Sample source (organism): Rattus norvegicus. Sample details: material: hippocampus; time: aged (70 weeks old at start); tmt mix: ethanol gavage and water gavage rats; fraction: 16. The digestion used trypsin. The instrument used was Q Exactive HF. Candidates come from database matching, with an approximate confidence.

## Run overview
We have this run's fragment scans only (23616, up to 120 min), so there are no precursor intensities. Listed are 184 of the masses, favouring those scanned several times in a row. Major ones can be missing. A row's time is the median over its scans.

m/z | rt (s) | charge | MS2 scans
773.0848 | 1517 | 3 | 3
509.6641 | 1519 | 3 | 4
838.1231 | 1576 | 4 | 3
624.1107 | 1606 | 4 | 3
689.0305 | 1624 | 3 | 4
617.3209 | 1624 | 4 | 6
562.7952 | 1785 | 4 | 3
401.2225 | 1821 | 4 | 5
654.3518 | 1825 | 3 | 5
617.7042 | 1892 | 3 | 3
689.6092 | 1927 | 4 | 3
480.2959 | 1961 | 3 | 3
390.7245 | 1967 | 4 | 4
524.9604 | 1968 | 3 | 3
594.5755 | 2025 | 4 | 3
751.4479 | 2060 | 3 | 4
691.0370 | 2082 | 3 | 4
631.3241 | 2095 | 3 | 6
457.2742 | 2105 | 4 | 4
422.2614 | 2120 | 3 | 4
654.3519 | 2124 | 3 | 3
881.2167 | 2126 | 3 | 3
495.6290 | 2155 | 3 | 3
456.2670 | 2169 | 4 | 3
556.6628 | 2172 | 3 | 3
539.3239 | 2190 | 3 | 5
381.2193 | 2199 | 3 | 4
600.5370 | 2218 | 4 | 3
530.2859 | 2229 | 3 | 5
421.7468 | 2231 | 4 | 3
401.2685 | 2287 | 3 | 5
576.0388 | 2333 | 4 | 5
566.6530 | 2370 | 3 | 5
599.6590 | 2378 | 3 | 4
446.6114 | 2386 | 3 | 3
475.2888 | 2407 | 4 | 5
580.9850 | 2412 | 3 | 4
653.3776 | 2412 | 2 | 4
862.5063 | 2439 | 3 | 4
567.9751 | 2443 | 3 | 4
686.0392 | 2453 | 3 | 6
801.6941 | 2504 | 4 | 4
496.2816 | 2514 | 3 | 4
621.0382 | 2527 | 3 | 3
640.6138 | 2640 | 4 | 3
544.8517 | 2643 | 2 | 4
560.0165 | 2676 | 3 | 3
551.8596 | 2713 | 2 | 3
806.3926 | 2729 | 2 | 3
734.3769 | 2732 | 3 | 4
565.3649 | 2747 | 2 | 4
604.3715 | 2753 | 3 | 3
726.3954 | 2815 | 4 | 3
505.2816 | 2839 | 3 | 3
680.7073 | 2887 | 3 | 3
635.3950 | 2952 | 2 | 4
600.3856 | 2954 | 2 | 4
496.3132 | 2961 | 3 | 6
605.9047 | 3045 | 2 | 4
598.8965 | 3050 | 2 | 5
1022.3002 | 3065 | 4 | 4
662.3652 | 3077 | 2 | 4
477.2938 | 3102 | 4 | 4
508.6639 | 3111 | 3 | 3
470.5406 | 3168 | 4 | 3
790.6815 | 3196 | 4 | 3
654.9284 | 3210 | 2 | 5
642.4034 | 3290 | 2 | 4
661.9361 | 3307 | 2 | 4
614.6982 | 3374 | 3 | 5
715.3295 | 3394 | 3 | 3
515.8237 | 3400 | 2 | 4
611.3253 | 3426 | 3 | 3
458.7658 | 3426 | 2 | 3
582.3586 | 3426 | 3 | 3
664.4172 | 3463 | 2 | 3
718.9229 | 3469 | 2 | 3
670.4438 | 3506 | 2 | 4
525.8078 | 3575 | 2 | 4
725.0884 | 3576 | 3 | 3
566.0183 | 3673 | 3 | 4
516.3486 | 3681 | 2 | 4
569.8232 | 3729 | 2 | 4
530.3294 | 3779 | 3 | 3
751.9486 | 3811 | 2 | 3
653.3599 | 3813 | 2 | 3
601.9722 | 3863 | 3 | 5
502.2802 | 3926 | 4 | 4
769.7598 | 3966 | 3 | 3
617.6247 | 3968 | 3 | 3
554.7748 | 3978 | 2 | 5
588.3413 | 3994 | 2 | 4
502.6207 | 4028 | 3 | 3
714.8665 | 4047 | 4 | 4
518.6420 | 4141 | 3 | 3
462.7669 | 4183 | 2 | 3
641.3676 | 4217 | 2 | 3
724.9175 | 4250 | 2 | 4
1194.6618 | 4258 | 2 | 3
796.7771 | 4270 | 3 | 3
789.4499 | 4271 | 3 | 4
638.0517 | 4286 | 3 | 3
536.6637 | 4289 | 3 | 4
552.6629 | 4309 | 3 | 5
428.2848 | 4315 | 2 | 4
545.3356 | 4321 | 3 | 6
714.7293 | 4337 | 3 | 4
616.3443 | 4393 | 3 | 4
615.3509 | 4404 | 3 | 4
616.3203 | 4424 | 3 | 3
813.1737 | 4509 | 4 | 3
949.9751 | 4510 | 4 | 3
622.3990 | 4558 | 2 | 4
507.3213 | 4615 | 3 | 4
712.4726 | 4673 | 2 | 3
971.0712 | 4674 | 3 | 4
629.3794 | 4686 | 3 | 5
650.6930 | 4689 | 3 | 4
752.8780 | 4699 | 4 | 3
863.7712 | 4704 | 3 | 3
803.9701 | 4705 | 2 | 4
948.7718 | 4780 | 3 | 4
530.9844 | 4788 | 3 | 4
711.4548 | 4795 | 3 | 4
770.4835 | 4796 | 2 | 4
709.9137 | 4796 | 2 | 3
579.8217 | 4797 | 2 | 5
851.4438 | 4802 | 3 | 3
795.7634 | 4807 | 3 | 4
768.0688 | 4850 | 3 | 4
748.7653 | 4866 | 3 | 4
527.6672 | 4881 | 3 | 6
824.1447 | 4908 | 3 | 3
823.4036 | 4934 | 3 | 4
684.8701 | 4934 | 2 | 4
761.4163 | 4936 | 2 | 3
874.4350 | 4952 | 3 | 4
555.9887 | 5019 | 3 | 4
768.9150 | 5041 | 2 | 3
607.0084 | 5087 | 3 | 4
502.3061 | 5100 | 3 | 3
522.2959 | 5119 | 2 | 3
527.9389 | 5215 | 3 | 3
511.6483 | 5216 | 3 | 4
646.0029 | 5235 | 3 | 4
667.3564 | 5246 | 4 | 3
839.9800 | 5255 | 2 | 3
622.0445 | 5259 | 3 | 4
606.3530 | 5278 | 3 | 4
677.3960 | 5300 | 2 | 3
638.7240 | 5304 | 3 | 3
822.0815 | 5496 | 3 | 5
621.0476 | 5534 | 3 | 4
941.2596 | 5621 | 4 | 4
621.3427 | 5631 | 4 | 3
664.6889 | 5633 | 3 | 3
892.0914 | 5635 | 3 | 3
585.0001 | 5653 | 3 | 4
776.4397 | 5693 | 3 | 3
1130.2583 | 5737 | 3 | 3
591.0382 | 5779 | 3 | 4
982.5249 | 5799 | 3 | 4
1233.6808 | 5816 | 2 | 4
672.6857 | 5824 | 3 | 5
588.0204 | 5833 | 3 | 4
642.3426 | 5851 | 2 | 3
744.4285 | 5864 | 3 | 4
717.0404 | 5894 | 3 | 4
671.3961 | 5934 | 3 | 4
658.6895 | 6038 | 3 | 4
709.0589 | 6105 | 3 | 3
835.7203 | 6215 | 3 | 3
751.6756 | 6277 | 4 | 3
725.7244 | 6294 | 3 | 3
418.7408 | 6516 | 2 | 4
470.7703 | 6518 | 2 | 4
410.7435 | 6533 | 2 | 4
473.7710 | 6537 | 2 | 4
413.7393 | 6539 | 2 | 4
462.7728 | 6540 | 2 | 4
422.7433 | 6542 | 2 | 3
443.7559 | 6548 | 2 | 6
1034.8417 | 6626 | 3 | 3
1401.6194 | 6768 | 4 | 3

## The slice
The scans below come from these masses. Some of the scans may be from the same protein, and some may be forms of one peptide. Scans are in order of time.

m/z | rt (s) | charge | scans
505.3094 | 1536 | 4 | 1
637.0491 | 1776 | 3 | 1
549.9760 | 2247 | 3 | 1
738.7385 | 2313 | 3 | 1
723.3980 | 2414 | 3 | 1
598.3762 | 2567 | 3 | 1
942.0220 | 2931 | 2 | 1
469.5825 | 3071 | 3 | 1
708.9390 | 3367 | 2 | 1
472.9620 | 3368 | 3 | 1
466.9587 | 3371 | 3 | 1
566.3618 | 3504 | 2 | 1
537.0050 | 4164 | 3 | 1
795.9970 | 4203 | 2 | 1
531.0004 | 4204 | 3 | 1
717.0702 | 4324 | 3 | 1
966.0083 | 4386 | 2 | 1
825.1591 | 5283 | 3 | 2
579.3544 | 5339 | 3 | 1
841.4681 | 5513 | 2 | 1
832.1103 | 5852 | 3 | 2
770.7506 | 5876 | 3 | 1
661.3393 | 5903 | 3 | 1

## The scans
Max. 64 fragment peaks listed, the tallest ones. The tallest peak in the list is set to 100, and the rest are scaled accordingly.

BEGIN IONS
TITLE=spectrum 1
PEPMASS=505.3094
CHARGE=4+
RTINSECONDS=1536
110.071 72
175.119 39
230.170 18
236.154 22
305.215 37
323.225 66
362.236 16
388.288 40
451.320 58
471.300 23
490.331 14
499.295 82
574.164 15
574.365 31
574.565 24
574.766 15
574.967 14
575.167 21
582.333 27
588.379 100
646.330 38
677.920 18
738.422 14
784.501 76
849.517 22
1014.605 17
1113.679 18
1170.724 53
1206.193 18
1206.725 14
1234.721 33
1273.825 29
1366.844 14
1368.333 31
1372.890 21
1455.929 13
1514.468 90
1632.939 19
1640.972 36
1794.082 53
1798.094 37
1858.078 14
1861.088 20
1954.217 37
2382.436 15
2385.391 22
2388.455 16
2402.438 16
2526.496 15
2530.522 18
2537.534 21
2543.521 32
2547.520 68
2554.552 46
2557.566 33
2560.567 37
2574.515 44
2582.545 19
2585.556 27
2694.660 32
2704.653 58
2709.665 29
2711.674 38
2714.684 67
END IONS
Peak labels: 110.071 immonium H, 305.215 tag ion, 362.236 b1, 451.320 y1, 471.300 a2, 499.295 b2, 582.333 b3-CH4SO, 588.379 y2, 646.330 b3, 738.422 b5-CH4SO, 784.501 y4, 1170.724 b6-CH4SO, 1206.725 a6, 1234.721 b6, 1273.825 y6, 1366.844 b8-CH4SO, 1372.890 y7, 1455.929 y8-CH4SO
Interpretation: [+304.2071]-GHM[+15.9949]VGK[+304.2071]PVHK[+304.2071]
Estimated probability: 99%
Source protein: Connector enhancer of kinase suppressor of ras 2 (Cnksr2, Q9Z1T4)

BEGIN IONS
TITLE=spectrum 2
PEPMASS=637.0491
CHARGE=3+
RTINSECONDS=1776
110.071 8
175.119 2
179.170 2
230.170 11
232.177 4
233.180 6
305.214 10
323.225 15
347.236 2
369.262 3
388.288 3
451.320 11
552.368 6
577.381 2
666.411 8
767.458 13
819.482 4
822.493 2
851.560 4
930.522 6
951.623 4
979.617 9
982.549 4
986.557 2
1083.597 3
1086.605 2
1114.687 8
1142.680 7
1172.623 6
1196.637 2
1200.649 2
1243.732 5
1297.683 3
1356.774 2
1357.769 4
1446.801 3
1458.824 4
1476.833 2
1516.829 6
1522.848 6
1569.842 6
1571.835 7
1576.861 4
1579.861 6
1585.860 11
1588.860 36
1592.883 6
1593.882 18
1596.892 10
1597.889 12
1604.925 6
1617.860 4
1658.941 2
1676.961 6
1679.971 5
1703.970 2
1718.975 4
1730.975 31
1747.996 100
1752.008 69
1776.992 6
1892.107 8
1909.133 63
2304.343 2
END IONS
Peak labels: 305.214 tag ion, 369.262 b1^2+, 451.320 y1, 552.368 y2, 666.411 y3, 767.458 y4, 851.560 b2, 930.522 y5, 951.623 a3, 979.617 b3, 1114.687 a4, 1142.680 b4, 1172.623 y7, 1243.732 b5, 1357.769 b6, 1458.824 b7, 1909.133 precursor
Interpretation: [+304.2071]-K[+304.2071]NQYTNTK[+304.2071]
Estimated probability: 90%
Source protein: RNA binding motif protein 27 (Rbm27, A0ABK0L4J7)

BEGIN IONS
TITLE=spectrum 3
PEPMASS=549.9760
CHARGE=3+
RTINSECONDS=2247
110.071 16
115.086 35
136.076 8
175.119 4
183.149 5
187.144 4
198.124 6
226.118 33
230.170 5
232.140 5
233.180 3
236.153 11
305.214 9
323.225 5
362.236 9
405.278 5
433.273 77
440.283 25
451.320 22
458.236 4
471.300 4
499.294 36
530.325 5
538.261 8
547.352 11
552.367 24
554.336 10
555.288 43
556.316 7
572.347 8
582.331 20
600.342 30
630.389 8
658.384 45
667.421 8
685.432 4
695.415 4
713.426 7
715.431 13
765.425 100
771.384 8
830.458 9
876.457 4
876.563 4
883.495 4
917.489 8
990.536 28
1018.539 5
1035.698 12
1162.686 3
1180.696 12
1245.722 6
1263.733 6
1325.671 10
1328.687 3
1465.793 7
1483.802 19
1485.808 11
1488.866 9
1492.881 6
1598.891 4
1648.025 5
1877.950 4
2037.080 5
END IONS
Peak labels: 175.119 y1, 232.140 y2, 305.214 tag ion, 405.278 a1, 433.273 b1, 458.236 y4, 530.325 b2, 538.261 y5-NH3, 555.288 y5, 630.389 a3, 658.384 b3, 765.425 y7, 876.457 y8-NH3, 883.495 b5, 990.536 y9
Interpretation: [+304.2071]-QPQPQPLPPEGR
Estimated probability: 99%
Source protein: Methionine--tRNA ligase, cytoplasmic (Mars1, D3Z941)

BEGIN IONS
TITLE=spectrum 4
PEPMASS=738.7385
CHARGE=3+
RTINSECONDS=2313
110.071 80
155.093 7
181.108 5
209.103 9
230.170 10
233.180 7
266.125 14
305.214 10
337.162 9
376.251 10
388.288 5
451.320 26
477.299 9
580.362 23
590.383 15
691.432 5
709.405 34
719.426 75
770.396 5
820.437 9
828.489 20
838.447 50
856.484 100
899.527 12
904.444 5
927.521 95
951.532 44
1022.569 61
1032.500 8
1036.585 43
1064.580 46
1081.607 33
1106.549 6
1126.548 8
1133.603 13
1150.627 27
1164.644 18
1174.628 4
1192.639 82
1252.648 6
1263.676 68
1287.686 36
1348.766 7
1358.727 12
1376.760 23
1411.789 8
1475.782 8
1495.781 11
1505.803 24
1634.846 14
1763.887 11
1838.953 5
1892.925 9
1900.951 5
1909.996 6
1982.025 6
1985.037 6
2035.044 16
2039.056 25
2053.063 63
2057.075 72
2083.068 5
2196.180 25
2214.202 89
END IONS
Peak labels: 110.071 immonium H, 181.108 HA-CO internal, 209.103 HA internal, 266.125 HQ internal, 305.214 tag ion, 337.162 AHQ internal, 376.251 b1, 451.320 y1, 477.299 b2, 580.362 y2, 590.383 b3, 691.432 a4, 709.405 y3, 719.426 b4, 820.437 y4-H2O, 828.489 a5, 838.447 y4, 856.484 b5, 899.527 a6, 927.521 b6, 951.532 y5, 1022.569 y6, 1036.585 a7, 1064.580 b7, 1133.603 y7-NH3, 1150.627 y7, 1164.644 a8, 1174.628 b8-H2O, 1192.639 b8, 1263.676 b9, 1287.686 y8, 1348.766 a10, 1358.727 y9, 1376.760 b10, 1495.781 y10, 1505.803 b11, 1634.846 b12, 1763.887 b13, 1838.953 y13, 2214.202 precursor
Interpretation: [+304.2071]-ATLEHAHQALEEEK[+304.2071]
Estimated probability: 99%
Source protein: Guanylate cyclase soluble subunit alpha-1 (Gucy1a1, P19686)

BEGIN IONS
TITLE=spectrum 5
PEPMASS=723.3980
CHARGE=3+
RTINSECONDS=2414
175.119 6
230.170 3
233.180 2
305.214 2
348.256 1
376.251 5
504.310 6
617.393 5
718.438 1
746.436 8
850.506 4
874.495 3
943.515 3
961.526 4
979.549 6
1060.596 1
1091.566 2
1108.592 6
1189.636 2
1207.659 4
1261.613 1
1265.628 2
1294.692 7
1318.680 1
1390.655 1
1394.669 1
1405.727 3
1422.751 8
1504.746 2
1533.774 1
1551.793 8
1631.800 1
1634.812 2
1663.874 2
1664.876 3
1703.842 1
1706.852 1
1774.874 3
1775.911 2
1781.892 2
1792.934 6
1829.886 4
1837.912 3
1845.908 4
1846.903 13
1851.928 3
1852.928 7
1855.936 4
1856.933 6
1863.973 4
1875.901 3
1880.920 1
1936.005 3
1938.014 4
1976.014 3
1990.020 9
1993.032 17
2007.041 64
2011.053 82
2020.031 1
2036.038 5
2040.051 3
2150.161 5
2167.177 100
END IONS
Peak labels: 175.119 y1, 305.214 tag ion, 348.256 a1, 376.251 b1, 504.310 b2, 617.393 b3, 718.438 a4, 746.436 b4, 850.506 y4, 874.495 b5, 943.515 b6-H2O, 961.526 b6, 979.549 y5, 1060.596 b7, 1091.566 y6-NH3, 1108.592 y6, 1189.636 b8, 1207.659 y7, 1294.692 y8, 1318.680 b9, 1405.727 y9-NH3, 1422.751 y9, 1533.774 y10-H2O, 1551.793 y10, 1664.876 y11, 1775.911 y12-NH3, 1792.934 y12
Interpretation: [+304.2071]-AQLEQSVEENK[+304.2071]ER
Estimated probability: 99%
Source protein: Neurabin-2 (Ppp1r9b, O35274)

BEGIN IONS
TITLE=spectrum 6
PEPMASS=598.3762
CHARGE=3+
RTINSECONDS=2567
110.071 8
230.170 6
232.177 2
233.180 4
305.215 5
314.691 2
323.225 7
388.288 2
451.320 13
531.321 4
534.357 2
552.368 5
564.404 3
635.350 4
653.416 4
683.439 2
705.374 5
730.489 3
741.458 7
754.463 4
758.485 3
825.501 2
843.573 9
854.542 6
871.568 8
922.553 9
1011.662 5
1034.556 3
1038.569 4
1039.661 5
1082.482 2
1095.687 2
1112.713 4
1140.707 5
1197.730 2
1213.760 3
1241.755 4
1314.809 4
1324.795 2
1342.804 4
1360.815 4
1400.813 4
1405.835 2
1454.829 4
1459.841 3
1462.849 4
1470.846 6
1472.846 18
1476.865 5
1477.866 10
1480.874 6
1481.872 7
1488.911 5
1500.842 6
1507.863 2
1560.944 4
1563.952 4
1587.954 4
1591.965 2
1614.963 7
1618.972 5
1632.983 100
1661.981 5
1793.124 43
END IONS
Peak labels: 305.215 tag ion, 314.691 b3-NH3^2+, 451.320 y1, 531.321 b2-NH3, 534.357 y2-H2O, 552.368 y2, 653.416 y3, 730.489 a4, 741.458 b4-NH3, 754.463 y4, 758.485 b4, 825.501 y5, 843.573 a5, 854.542 b5-NH3, 871.568 b5, 922.553 y6, 1011.662 a7, 1039.661 b7, 1112.713 a8, 1140.707 b8, 1213.760 a9, 1241.755 b9, 1314.809 a10, 1324.795 b10-H2O, 1342.804 b10, 1793.124 precursor
Interpretation: [+304.2071]-SRPLLPATTTK[+304.2071]
Estimated probability: 99%
Source protein: Pleckstrin and Sec7 domain containing 3 (Psd3, A0A8I5Y8H6)

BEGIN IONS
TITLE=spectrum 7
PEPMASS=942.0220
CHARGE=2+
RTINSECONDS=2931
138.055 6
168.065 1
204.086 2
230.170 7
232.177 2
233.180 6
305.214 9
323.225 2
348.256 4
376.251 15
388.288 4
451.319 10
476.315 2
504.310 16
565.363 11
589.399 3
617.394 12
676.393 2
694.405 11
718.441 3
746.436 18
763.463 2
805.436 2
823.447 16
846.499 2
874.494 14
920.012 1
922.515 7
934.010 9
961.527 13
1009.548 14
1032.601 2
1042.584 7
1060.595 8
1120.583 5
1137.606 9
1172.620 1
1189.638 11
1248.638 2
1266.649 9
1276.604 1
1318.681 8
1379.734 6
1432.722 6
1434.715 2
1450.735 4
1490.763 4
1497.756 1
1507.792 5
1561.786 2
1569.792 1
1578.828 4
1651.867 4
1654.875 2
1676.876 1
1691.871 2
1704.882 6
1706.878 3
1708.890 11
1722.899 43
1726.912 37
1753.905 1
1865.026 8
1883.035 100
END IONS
Against scan 5, this peptide measures about 285.14 Da lighter. Recurring here: scan 5's b2, b3, b4, b5, b6, b7, b8 and b9. Moved by the same mass: that scan's y4 to 565.363 (y2 here), y5 to 694.405 (y3 here), y6 to 823.447 (y4 here), y7 to 922.515 (y5 here), y8 to 1009.548 (y6 here).
Peak labels: 305.214 tag ion, 348.256 a1, 376.251 b1, 451.319 y1, 476.315 a2, 504.310 b2, 565.363 y2, 589.399 a3, 617.394 b3, 676.393 y3-H2O, 694.405 y3, 718.441 a4, 746.436 b4, 805.436 y4-H2O, 823.447 y4, 846.499 a5, 874.494 b5, 922.515 y5, 961.527 b6, 1009.548 y6, 1032.601 a7, 1042.584 b7-H2O, 1060.595 b7, 1120.583 y7-NH3, 1137.606 y7, 1172.620 b8-NH3, 1189.638 b8, 1248.638 y8-H2O, 1266.649 y8, 1318.681 b9, 1379.734 y9, 1432.722 b10, 1490.763 y10-NH3, 1507.792 y10, 1883.035 precursor
Interpretation: [+304.2071]-AQLEQSVEENK[+304.2071]
Estimated probability: 99%
Source protein: Neurabin-2 (Ppp1r9b, O35274)

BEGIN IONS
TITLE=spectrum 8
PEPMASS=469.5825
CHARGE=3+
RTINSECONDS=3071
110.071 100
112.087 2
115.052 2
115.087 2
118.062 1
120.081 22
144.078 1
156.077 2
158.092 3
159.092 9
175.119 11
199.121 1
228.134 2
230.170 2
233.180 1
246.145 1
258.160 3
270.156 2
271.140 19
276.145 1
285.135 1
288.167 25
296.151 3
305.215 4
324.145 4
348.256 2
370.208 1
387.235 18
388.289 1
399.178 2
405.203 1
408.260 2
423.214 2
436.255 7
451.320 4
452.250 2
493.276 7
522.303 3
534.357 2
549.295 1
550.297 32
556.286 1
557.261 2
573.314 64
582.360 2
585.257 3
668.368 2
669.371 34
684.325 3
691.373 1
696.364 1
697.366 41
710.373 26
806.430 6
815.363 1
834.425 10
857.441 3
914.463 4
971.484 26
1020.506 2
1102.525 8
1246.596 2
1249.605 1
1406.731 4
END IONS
Peak labels: 110.071 immonium H, 112.087 immonium R-NH3, 120.081 immonium F, 158.092 y1-NH3, 159.092 immonium W, 175.119 y1, 270.156 y2-H2O, 271.140 y2-NH3, 285.135 FH internal, 288.167 y2, 296.151 HW-CO internal, 305.215 tag ion, 324.145 HW internal, 370.208 y3-NH3, 387.235 y3, 399.178 GGFH internal, 408.260 a1, 423.214 HWV internal, 436.255 b1, 493.276 b2, 522.303 a3, 550.297 b3, 556.286 y4-NH3, 573.314 y4, 669.371 a4, 697.366 b4, 710.373 y5, 806.430 a5, 834.425 b5, 857.441 y6, 914.463 y7, 971.484 y8, 1020.506 b6, 1406.731 precursor
Interpretation: [+304.2071]-MGGFHWVP[+15.9949]R
Estimated probability: 90%
Source protein: Transcription elongation factor A like 5 (Tceal5, M0RDJ7)

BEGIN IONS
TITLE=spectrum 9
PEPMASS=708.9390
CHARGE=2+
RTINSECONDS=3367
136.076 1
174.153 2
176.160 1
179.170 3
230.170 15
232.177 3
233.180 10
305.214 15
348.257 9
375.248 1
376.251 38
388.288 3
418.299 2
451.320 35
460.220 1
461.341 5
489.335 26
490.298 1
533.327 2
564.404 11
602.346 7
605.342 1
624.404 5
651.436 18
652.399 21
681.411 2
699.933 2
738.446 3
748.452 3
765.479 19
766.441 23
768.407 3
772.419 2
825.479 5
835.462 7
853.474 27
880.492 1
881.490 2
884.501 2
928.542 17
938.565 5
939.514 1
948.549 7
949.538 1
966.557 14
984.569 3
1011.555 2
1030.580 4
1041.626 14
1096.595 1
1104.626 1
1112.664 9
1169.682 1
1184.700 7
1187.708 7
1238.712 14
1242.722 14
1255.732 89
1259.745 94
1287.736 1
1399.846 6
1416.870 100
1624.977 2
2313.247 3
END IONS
Peak labels: 136.076 immonium Y, 305.214 tag ion, 348.257 a1, 376.251 b1, 451.320 y1, 461.341 a2, 489.335 b2, 564.404 y2, 624.404 a3, 651.436 y3, 652.399 b3, 699.933 precursor-H2O^2+, 738.446 a4, 748.452 y4-NH3, 765.479 y4, 766.441 b4, 825.479 a5, 835.462 b5-H2O, 853.474 b5, 928.542 y5, 938.565 a6, 948.549 b6-H2O, 949.538 b6-NH3, 966.557 b6, 1041.626 y6, 1416.870 precursor
Interpretation: [+304.2071]-ALYNSIK[+304.2071]
Estimated probability: 99%
Source protein: Pleckstrin and Sec7 domain containing 3 (Psd3, A0A8I5Y8H6)

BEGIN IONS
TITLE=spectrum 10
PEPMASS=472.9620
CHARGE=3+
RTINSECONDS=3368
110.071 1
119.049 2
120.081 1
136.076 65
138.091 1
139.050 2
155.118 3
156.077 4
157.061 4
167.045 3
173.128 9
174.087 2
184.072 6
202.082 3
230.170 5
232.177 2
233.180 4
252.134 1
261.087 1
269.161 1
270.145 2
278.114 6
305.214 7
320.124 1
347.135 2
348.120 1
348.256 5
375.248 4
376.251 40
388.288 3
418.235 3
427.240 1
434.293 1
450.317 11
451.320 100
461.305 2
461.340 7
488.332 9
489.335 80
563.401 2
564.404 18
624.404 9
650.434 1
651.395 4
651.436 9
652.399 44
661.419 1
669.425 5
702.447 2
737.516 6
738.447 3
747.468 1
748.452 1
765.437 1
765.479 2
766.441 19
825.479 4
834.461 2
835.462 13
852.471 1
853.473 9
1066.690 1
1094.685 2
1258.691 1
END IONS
Same neutral mass as scan 9, in a different charge state and at about the same time. The peaks in common include scan 9's b2, b3, b4, b5, y1, y2, y3 and y4.
Peak labels: 136.076 immonium Y, 174.087 NS-CO internal, 184.072 NS-H2O internal, 202.082 NS internal, 278.114 YN internal, 305.214 tag ion, 348.256 a1, 376.251 b1, 434.293 y1-NH3, 451.320 y1, 461.340 a2, 489.335 b2, 564.404 y2, 624.404 a3, 651.436 y3, 652.399 b3, 738.447 a4, 747.468 y4-H2O, 748.452 y4-NH3, 765.479 y4, 766.441 b4, 825.479 a5, 835.462 b5-H2O, 853.473 b5
Interpretation: [+304.2071]-ALYNSIK[+304.2071]
Estimated probability: 99%
Source protein: Pleckstrin and Sec7 domain containing 3 (Psd3, A0A8I5Y8H6)

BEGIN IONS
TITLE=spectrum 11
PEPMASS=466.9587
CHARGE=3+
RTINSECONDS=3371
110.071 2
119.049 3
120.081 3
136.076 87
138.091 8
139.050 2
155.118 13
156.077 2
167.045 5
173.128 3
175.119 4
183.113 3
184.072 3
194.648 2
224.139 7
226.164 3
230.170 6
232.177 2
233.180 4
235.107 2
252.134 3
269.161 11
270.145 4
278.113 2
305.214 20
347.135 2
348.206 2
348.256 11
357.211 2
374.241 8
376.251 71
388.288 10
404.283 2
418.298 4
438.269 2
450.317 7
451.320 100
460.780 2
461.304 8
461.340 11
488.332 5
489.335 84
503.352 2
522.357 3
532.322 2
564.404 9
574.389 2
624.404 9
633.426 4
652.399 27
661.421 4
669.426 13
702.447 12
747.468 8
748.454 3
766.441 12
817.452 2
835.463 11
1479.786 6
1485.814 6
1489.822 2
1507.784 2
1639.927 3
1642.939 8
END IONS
Relative to scan 9, the neutral mass is about 18.01 Da lighter. Shared peaks include scan 9's b1, b2, b3, b4, y1 and y2. Moved by the same mass: scan 9's b5 to 835.463, y3 to 633.426, y4 to 747.468.
Peak labels: 136.076 immonium Y, 155.118 S[-18.0106]I-CO internal, 156.077 NS[-18.0106]-CO internal, 183.113 S[-18.0106]I internal, 184.072 NS[-18.0106] internal, 226.164 y1^2+, 278.113 YN internal, 305.214 tag ion, 347.135 YNS[-18.0106] internal, 348.256 a1, 374.241 y4^2+, 376.251 b1, 451.320 y1, 461.340 a2, 489.335 b2, 564.404 y2, 624.404 a3, 633.426 y3, 652.399 b3, 747.468 y4, 766.441 b4, 817.452 b5-H2O, 835.463 b5
Interpretation: [+304.2071]-ALYNS[-18.0106]IK[+304.2071]
Estimated probability: 90%
Source protein: Pleckstrin and Sec7 domain containing 3 (Psd3, A0A8I5Y8H6)

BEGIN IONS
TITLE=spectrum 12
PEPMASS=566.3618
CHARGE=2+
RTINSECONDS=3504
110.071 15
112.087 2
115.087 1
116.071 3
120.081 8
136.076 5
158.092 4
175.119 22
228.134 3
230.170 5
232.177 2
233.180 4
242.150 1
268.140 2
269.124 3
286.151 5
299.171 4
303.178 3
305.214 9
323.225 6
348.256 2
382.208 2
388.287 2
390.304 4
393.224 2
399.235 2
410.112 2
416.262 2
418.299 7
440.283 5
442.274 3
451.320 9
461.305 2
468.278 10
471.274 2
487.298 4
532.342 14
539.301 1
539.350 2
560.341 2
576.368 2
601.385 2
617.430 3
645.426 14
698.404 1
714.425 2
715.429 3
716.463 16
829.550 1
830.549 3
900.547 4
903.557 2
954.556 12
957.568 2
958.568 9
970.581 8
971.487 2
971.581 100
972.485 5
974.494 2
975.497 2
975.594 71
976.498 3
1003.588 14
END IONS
Peak labels: 112.087 immonium R-NH3, 158.092 y1-NH3, 175.119 y1, 286.151 y2-NH3, 299.171 NLA internal, 303.178 y2, 305.214 tag ion, 390.304 a1, 399.235 y3-NH3, 416.262 y3, 418.299 b1, 487.298 y4, 532.342 b2, 617.430 a3, 645.426 b3, 714.425 y6, 716.463 b4, 829.550 b5
Interpretation: [+304.2071]-LNLALQR
Estimated probability: 99%
Source protein: Guanylate cyclase soluble subunit alpha-1 (Gucy1a1, P19686)

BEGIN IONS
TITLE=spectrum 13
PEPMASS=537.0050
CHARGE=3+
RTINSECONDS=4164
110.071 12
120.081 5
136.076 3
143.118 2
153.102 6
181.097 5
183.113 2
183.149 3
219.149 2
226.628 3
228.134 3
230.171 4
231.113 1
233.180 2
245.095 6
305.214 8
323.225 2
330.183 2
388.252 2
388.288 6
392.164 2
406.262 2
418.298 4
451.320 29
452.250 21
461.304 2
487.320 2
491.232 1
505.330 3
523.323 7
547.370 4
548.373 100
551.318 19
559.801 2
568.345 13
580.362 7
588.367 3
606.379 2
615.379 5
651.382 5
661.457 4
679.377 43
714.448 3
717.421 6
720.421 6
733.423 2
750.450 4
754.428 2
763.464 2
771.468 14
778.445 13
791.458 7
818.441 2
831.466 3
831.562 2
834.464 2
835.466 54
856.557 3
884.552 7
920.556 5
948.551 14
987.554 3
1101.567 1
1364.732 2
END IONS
Peak labels: 228.134 VQ internal, 305.214 tag ion, 451.320 y1, 452.250 b1, 487.320 b2-CH4SO, 523.323 a2, 548.373 y2, 551.318 b2, 615.379 b3-CH4SO, 651.382 a3, 661.457 y3, 679.377 b3, 714.448 b4-CH4SO, 750.450 a4, 771.468 b5-CH4SO, 778.445 b4, 818.441 b5-NH3, 831.562 y5, 835.466 b5, 884.552 b6-CH4SO, 920.556 a6, 948.551 b6
Interpretation: [+304.2071]-M[+15.9949]VQVGLLPK[+304.2071]
Estimated probability: 99%
Source protein: Kinesin-associated protein 3 (Kifap3, A0A0G2K0P1)

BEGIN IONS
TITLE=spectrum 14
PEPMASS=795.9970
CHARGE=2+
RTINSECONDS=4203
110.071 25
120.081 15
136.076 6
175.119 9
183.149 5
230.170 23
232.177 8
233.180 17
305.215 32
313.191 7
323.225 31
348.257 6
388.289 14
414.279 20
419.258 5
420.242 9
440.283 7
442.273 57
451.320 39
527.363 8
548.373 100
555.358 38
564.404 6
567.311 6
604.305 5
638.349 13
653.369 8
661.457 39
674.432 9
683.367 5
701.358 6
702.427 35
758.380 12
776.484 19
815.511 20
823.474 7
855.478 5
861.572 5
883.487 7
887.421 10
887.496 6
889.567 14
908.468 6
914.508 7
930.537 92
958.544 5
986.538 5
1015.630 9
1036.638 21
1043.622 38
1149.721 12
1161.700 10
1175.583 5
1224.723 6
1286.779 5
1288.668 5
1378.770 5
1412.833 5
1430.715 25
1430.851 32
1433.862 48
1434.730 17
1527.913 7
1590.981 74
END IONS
Peak labels: 110.071 immonium H, 120.081 immonium F, 305.215 tag ion, 414.279 a1, 442.273 b1, 451.320 y1, 527.363 a2, 548.373 y2, 555.358 b2, 661.457 y3, 674.432 a3, 702.427 b3, 776.484 y4, 815.511 b4, 889.567 y5, 930.537 b5, 1015.630 a6, 1036.638 y6, 1043.622 b6, 1149.721 y7, 1590.981 precursor
Interpretation: [+304.2071]-HLFLDLPK[+304.2071]
Estimated probability: 99%
Source protein: Methionine--tRNA ligase, cytoplasmic (Mars1, D3Z941)

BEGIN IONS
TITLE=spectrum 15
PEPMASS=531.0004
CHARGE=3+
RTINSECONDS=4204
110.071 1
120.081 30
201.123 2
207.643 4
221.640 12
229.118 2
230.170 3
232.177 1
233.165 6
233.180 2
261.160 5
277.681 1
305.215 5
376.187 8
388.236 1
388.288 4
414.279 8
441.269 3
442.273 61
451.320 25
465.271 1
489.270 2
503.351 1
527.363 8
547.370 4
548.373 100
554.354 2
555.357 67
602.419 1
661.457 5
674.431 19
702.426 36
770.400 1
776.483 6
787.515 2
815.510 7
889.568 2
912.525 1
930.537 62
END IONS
Same neutral mass as scan 14, in a different charge state and at about the same time. Recurring here: that scan's b3, b4, b5, y1, y2, y3, y4 and y5.
Peak labels: 110.071 immonium H, 120.081 immonium F, 201.123 LD-CO internal, 221.640 b1^2+, 229.118 LD internal, 233.165 LF-CO internal, 261.160 LF internal, 305.215 tag ion, 376.187 FLD internal, 414.279 a1, 442.273 b1, 451.320 y1, 489.270 LFLD internal, 527.363 a2, 548.373 y2, 555.357 b2, 661.457 y3, 674.431 a3, 702.426 b3, 776.483 y4, 787.515 a4, 815.510 b4, 889.568 y5, 912.525 b5-H2O, 930.537 b5
Interpretation: [+304.2071]-HLFLDLPK[+304.2071]
Estimated probability: 99%
Source protein: Methionine--tRNA ligase, cytoplasmic (Mars1, D3Z941)

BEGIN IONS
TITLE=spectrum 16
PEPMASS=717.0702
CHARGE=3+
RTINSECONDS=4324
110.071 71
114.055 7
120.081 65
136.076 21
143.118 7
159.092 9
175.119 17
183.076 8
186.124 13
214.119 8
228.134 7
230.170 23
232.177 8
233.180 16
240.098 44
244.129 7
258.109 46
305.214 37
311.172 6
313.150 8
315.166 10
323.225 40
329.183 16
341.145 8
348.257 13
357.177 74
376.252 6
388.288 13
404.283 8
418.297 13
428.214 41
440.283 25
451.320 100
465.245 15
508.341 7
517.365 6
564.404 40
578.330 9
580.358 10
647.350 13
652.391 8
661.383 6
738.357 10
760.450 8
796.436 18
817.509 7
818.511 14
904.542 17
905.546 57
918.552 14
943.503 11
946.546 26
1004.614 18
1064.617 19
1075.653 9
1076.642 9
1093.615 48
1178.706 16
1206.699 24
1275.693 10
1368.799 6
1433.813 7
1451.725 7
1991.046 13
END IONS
Peak labels: 120.081 immonium F, 305.214 tag ion, 451.320 y1, 580.358 y2, 796.436 y4, 918.552 a6, 943.503 y5, 946.546 b6, 1093.615 b7, 1178.706 a8, 1206.699 b8
Interpretation: [+304.2071]-RPVSAMFIFSEEK[+304.2071]
Estimated probability: 99%
Source protein: Nucleolar transcription factor 1 (Ubtf, P25977)

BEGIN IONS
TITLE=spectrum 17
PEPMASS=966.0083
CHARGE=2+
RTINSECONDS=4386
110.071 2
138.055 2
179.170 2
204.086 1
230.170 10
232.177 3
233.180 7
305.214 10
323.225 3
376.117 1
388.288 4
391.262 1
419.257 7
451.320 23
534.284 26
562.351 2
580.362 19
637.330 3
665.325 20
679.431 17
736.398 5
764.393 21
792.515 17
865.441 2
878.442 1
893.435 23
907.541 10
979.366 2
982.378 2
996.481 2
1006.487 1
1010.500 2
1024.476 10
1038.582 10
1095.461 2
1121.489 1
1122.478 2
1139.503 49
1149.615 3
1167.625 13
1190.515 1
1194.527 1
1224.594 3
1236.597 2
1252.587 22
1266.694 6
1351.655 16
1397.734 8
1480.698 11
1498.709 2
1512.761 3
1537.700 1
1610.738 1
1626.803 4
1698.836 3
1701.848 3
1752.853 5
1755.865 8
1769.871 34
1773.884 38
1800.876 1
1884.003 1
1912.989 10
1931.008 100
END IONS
Peak labels: 305.214 tag ion, 376.117 EMD internal, 391.262 a1, 419.257 b1, 451.320 y1, 534.284 b2, 562.351 y2-H2O, 580.362 y2, 637.330 a3, 665.325 b3, 679.431 y3, 736.398 a4, 764.393 b4, 792.515 y4, 865.441 a5, 893.435 b5, 907.541 y5, 996.481 a6, 1024.476 b6, 1038.582 y6, 1121.489 b7-H2O, 1122.478 b7-NH3, 1139.503 b7, 1149.615 y7-H2O, 1167.625 y7, 1224.594 a8, 1252.587 b8, 1266.694 y8, 1351.655 b9, 1397.734 y9, 1480.698 b10, 1512.761 y10, 1931.008 precursor
Interpretation: [+304.2071]-NDMVEMDIVEK[+304.2071]
Estimated probability: 99%
Source protein: Kinesin-associated protein 3 (Kifap3, A0A0G2K0P1)

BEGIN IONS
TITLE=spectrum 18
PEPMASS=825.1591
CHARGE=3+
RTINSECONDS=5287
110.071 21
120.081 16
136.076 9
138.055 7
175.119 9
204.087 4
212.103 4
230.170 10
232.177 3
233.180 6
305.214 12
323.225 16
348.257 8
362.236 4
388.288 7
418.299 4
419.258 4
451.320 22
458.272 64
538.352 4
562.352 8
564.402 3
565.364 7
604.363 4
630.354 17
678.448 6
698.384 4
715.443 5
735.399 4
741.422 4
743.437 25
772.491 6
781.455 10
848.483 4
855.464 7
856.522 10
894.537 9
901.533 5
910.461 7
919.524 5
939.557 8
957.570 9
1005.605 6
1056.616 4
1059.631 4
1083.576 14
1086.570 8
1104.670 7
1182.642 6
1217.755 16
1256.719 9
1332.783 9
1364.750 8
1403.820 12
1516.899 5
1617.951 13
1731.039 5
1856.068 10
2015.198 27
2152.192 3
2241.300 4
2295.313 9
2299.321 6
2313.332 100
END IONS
Peak labels: 175.119 y1, 305.214 tag ion, 362.236 b1, 419.258 b2, 458.272 y4, 630.354 b4, 715.443 a5, 743.437 b5, 856.522 b6, 939.557 b7-H2O, 957.570 b7, 1005.605 y6, 1056.616 y17^2+, 1104.670 y7, 1217.755 y8, 1256.719 b10, 1332.783 y9, 1403.820 y10, 1516.899 y11, 1617.951 y12, 1731.039 y13
Interpretation: [+304.2071]-GGPNIITLADIVK[+304.2071]DPVSR
Estimated probability: 99%
Source protein: Casein kinase II subunit alpha (Csnk2a1, P19139)

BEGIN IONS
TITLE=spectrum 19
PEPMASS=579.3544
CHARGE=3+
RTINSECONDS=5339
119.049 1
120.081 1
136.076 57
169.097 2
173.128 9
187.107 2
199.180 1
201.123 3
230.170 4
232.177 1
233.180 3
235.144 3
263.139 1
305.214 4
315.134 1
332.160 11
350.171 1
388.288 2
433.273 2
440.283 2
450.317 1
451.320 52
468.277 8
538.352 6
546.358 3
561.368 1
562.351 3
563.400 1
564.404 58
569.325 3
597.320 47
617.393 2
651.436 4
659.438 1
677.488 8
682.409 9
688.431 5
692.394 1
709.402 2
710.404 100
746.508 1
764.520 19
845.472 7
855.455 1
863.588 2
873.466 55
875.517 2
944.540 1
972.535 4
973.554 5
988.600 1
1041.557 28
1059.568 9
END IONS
Peak labels: 136.076 immonium Y, 169.097 VS-H2O internal, 173.128 SI-CO internal, 187.107 VS internal, 201.123 SI internal, 235.144 YV-CO internal, 263.139 YV internal, 305.214 tag ion, 332.160 YVS-H2O internal, 350.171 YVS internal, 440.283 a1, 451.320 y1, 468.277 b1, 561.368 y7-H2O^2+, 564.404 y2, 569.325 a2, 597.320 b2, 677.488 y3, 682.409 a3, 692.394 b3-H2O, 710.404 b3, 746.508 y4-H2O, 764.520 y4, 845.472 a4, 855.455 b4-H2O, 863.588 y5, 873.466 b4, 944.540 a5, 972.535 b5, 1041.557 b6-H2O, 1059.568 b6
Interpretation: [+304.2071]-YEIYVSILK[+304.2071]
Estimated probability: 99%
Source protein: Pleckstrin and Sec7 domain containing 3 (Psd3, A0A8I5Y8H6)

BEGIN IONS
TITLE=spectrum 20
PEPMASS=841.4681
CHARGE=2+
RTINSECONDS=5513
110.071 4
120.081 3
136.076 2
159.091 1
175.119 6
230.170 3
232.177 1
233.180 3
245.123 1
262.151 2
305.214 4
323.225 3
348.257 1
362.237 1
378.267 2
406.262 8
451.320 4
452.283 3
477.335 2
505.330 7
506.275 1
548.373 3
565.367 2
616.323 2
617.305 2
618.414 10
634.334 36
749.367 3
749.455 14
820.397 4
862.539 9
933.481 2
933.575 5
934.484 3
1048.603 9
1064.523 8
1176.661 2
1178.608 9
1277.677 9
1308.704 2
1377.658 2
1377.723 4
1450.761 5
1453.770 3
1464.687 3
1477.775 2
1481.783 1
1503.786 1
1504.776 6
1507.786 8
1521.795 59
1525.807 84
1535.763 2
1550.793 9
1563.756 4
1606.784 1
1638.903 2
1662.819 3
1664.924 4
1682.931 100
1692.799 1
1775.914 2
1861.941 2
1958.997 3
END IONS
Peak labels: 175.119 y1, 245.123 y2-NH3, 262.151 y2, 305.214 tag ion, 378.267 a1, 406.262 b1, 477.335 a2, 505.330 b2, 506.275 y4, 616.323 y5-H2O, 617.305 y5-NH3, 618.414 b3, 634.334 y5, 749.367 y6, 749.455 b4, 820.397 y7, 862.539 b5, 933.481 y8, 933.575 b6, 1048.603 b7, 1064.523 y9, 1176.661 b8
Interpretation: [+304.2071]-TVLMLADQMISR
Estimated probability: 99%
Source protein: Casein kinase I isoform alpha (Csnk1a1, P97633)

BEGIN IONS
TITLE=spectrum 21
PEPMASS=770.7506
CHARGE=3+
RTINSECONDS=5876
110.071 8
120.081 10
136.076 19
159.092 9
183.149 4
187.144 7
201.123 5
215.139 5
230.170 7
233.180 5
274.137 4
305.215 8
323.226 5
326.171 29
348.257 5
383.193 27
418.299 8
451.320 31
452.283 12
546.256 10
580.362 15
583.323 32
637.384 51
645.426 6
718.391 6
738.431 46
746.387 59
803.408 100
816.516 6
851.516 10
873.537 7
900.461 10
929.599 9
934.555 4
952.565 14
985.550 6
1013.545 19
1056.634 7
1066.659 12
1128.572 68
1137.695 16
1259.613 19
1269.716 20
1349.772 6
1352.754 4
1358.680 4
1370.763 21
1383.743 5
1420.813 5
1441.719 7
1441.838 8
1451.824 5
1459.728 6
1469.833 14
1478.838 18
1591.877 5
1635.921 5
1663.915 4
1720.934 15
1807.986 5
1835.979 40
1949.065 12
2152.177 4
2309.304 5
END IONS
Peak labels: 120.081 immonium F, 136.076 immonium Y, 187.144 TL-CO internal, 201.123 VT internal, 215.139 TL internal, 305.215 tag ion, 326.171 PLD internal, 383.193 GPLD internal, 451.320 y1, 452.283 b1, 580.362 y2, 583.323 b2, 637.384 y3, 718.391 a3, 738.431 y4, 746.387 b3, 803.408 b4, 851.516 y5, 900.461 b5, 934.555 y6-H2O, 952.565 y6, 985.550 a6, 1013.545 b6, 1128.572 b7, 1259.613 b8, 1358.680 b9, 1441.719 b10-H2O, 1459.728 b10
Interpretation: [+304.2071]-FMYGPLDMVTLTGEK[+304.2071]
Estimated probability: 99%
Source protein: Phosphatidylinositol transfer protein, membrane-associated 2 (Pitpnm2, A0A8I6AUE0)

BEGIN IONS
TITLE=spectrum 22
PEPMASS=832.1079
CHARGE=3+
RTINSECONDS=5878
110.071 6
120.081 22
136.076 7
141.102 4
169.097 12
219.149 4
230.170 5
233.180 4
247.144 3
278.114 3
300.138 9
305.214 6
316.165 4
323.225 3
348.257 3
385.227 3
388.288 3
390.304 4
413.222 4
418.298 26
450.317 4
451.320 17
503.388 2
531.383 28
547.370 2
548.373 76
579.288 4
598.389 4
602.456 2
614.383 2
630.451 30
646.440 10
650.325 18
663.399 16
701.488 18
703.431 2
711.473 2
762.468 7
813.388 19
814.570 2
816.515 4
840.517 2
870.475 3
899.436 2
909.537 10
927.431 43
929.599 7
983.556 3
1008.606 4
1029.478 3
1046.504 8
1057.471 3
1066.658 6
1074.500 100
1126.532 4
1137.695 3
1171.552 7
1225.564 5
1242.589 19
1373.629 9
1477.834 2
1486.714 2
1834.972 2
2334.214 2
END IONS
Peak labels: 120.081 immonium F, 136.076 immonium Y, 141.102 PA-CO internal, 169.097 PA internal, 219.149 VF-CO internal, 247.144 VF internal, 278.114 YN internal, 300.138 PAM internal, 305.214 tag ion, 316.165 FPA internal, 413.222 PAMI internal, 451.320 y1, 548.373 y2, 579.288 b2, 650.325 b3, 663.399 y3, 762.468 y4, 813.388 b4, 899.436 a5, 909.537 y5, 927.431 b5, 1008.606 y6, 1046.504 a6, 1057.471 b6-NH3, 1074.500 b6, 1171.552 b7, 1225.564 b8-NH3, 1242.589 b8, 1373.629 b9, 1486.714 b10
Interpretation: [+304.2071]-NC[+57.0215]AYNFPAMIVFVDPK[+304.2071]
Estimated probability: 99%
Source protein: Protein phosphatase 4, regulatory subunit 4 (Ppp4r4, A0A8I6ADF5)

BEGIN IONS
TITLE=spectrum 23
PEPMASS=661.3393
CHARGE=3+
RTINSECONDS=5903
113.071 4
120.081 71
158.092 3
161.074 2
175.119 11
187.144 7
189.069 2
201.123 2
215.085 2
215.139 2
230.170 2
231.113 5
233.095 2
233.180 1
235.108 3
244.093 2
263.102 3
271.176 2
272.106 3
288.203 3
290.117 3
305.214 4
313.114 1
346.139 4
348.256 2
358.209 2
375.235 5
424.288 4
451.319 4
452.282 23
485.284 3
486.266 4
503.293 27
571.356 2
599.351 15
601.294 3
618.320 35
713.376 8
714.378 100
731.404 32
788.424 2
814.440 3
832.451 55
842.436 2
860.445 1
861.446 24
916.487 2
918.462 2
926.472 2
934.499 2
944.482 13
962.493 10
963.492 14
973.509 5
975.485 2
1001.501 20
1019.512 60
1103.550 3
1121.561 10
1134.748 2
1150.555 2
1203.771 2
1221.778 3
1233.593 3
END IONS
Peak labels: 120.081 immonium F, 158.092 y1-NH3, 161.074 GM-CO internal, 175.119 y1, 187.144 TL-CO internal, 189.069 GM internal, 201.123 SL internal, 215.085 MT-H2O internal, 215.139 TL internal, 233.095 MT internal, 235.108 FD-CO internal, 244.093 DQ internal, 263.102 FD internal, 271.176 y2-NH3, 272.106 TGM-H2O internal, 288.203 y2, 290.117 TGM internal, 305.214 tag ion, 358.209 y3-NH3, 375.235 y3, 424.288 a1, 452.282 b1, 485.284 y4-H2O, 486.266 y4-NH3, 503.293 y4, 571.356 a2, 599.351 b2, 601.294 y5-NH3, 618.320 y5, 714.378 b3, 731.404 y6, 814.440 y7-H2O, 832.451 y7, 861.446 b4, 934.499 a5, 944.482 b5-H2O, 962.493 b5, 963.492 y8, 1001.501 b6-H2O, 1019.512 b6, 1103.550 y10-H2O, 1121.561 y10, 1150.555 b7, 1233.593 b8-H2O
Interpretation: [+304.2071]-FFDFTGMTLDQSLR
Estimated probability: 99%
Source protein: Pleckstrin and Sec7 domain containing 3 (Psd3, A0A8I5Y8H6)

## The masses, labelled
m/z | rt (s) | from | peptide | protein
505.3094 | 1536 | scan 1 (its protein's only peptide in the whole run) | [+304.2071]-GHM[+15.9949]VGK[+304.2071]PVHK[+304.2071] | Cnksr2 (rests on one peptide)
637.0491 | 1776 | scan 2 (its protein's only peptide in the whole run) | [+304.2071]-K[+304.2071]NQYTNTK[+304.2071] | Rbm27 (rests on one peptide)
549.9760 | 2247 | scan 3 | [+304.2071]-QPQPQPLPPEGR | Mars1
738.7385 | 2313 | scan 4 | [+304.2071]-ATLEHAHQALEEEK[+304.2071] | Gucy1a1
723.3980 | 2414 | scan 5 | [+304.2071]-AQLEQSVEENK[+304.2071]ER | Ppp1r9b
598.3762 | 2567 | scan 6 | [+304.2071]-SRPLLPATTTK[+304.2071] | Psd3
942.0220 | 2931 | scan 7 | [+304.2071]-AQLEQSVEENK[+304.2071] | Ppp1r9b
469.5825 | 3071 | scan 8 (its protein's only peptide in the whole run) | [+304.2071]-MGGFHWVP[+15.9949]R | Tceal5 (rests on one peptide)
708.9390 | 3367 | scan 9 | [+304.2071]-ALYNSIK[+304.2071] | Psd3
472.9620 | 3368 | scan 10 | [+304.2071]-ALYNSIK[+304.2071] | Psd3
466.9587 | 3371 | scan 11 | [+304.2071]-ALYNS[-18.0106]IK[+304.2071] | Psd3
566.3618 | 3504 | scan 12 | [+304.2071]-LNLALQR | Gucy1a1
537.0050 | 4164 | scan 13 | [+304.2071]-M[+15.9949]VQVGLLPK[+304.2071] | Kifap3
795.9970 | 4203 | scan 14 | [+304.2071]-HLFLDLPK[+304.2071] | Mars1
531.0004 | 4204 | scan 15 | [+304.2071]-HLFLDLPK[+304.2071] | Mars1
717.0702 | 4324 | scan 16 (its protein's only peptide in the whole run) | [+304.2071]-RPVSAMFIFSEEK[+304.2071] | Ubtf (rests on one peptide)
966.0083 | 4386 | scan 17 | [+304.2071]-NDMVEMDIVEK[+304.2071] | Kifap3
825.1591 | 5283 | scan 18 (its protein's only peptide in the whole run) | [+304.2071]-GGPNIITLADIVK[+304.2071]DPVSR | Csnk2a1 (rests on one peptide)
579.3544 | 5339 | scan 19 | [+304.2071]-YEIYVSILK[+304.2071] | Psd3
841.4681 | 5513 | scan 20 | [+304.2071]-TVLMLADQMISR | Csnk1a1
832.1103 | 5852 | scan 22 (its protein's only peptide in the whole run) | [+304.2071]-NC[+57.0215]AYNFPAMIVFVDPK[+304.2071] | Ppp4r4 (rests on one peptide)
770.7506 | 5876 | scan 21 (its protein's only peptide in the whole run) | [+304.2071]-FMYGPLDMVTLTGEK[+304.2071] | Pitpnm2 (rests on one peptide)
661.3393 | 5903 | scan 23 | [+304.2071]-FFDFTGMTLDQSLR | Psd3

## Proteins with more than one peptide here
- Scans 3, 14 and 15: 2 peptides of Methionine--tRNA ligase, cytoplasmic (Mars1, D3Z941). These scans cover residues 205-216 and 451-458 of its 979 residues.
- Scans 4 and 12: 2 peptides of Guanylate cyclase soluble subunit alpha-1 (Gucy1a1, P19686). These scans cover residues 88-94 and 433-446 of its 690 residues.
- Scans 5 and 7: 2 peptides of Neurabin-2 (Ppp1r9b, O35274). These scans cover residues 707-719 of its 817 residues.
- Scans 6, 9, 10, 11, 19 and 23: 4 peptides of Pleckstrin and Sec7 domain containing 3 (Psd3, A0A8I5Y8H6). These scans cover residues 873-886, 974-980, 1164-1174 and 1229-1237 of its 1296 residues.
- Scans 13 and 17: 2 peptides of Kinesin-associated protein 3 (Kifap3, A0A0G2K0P1). These scans cover residues 383-393 and 426-434 of its 838 residues.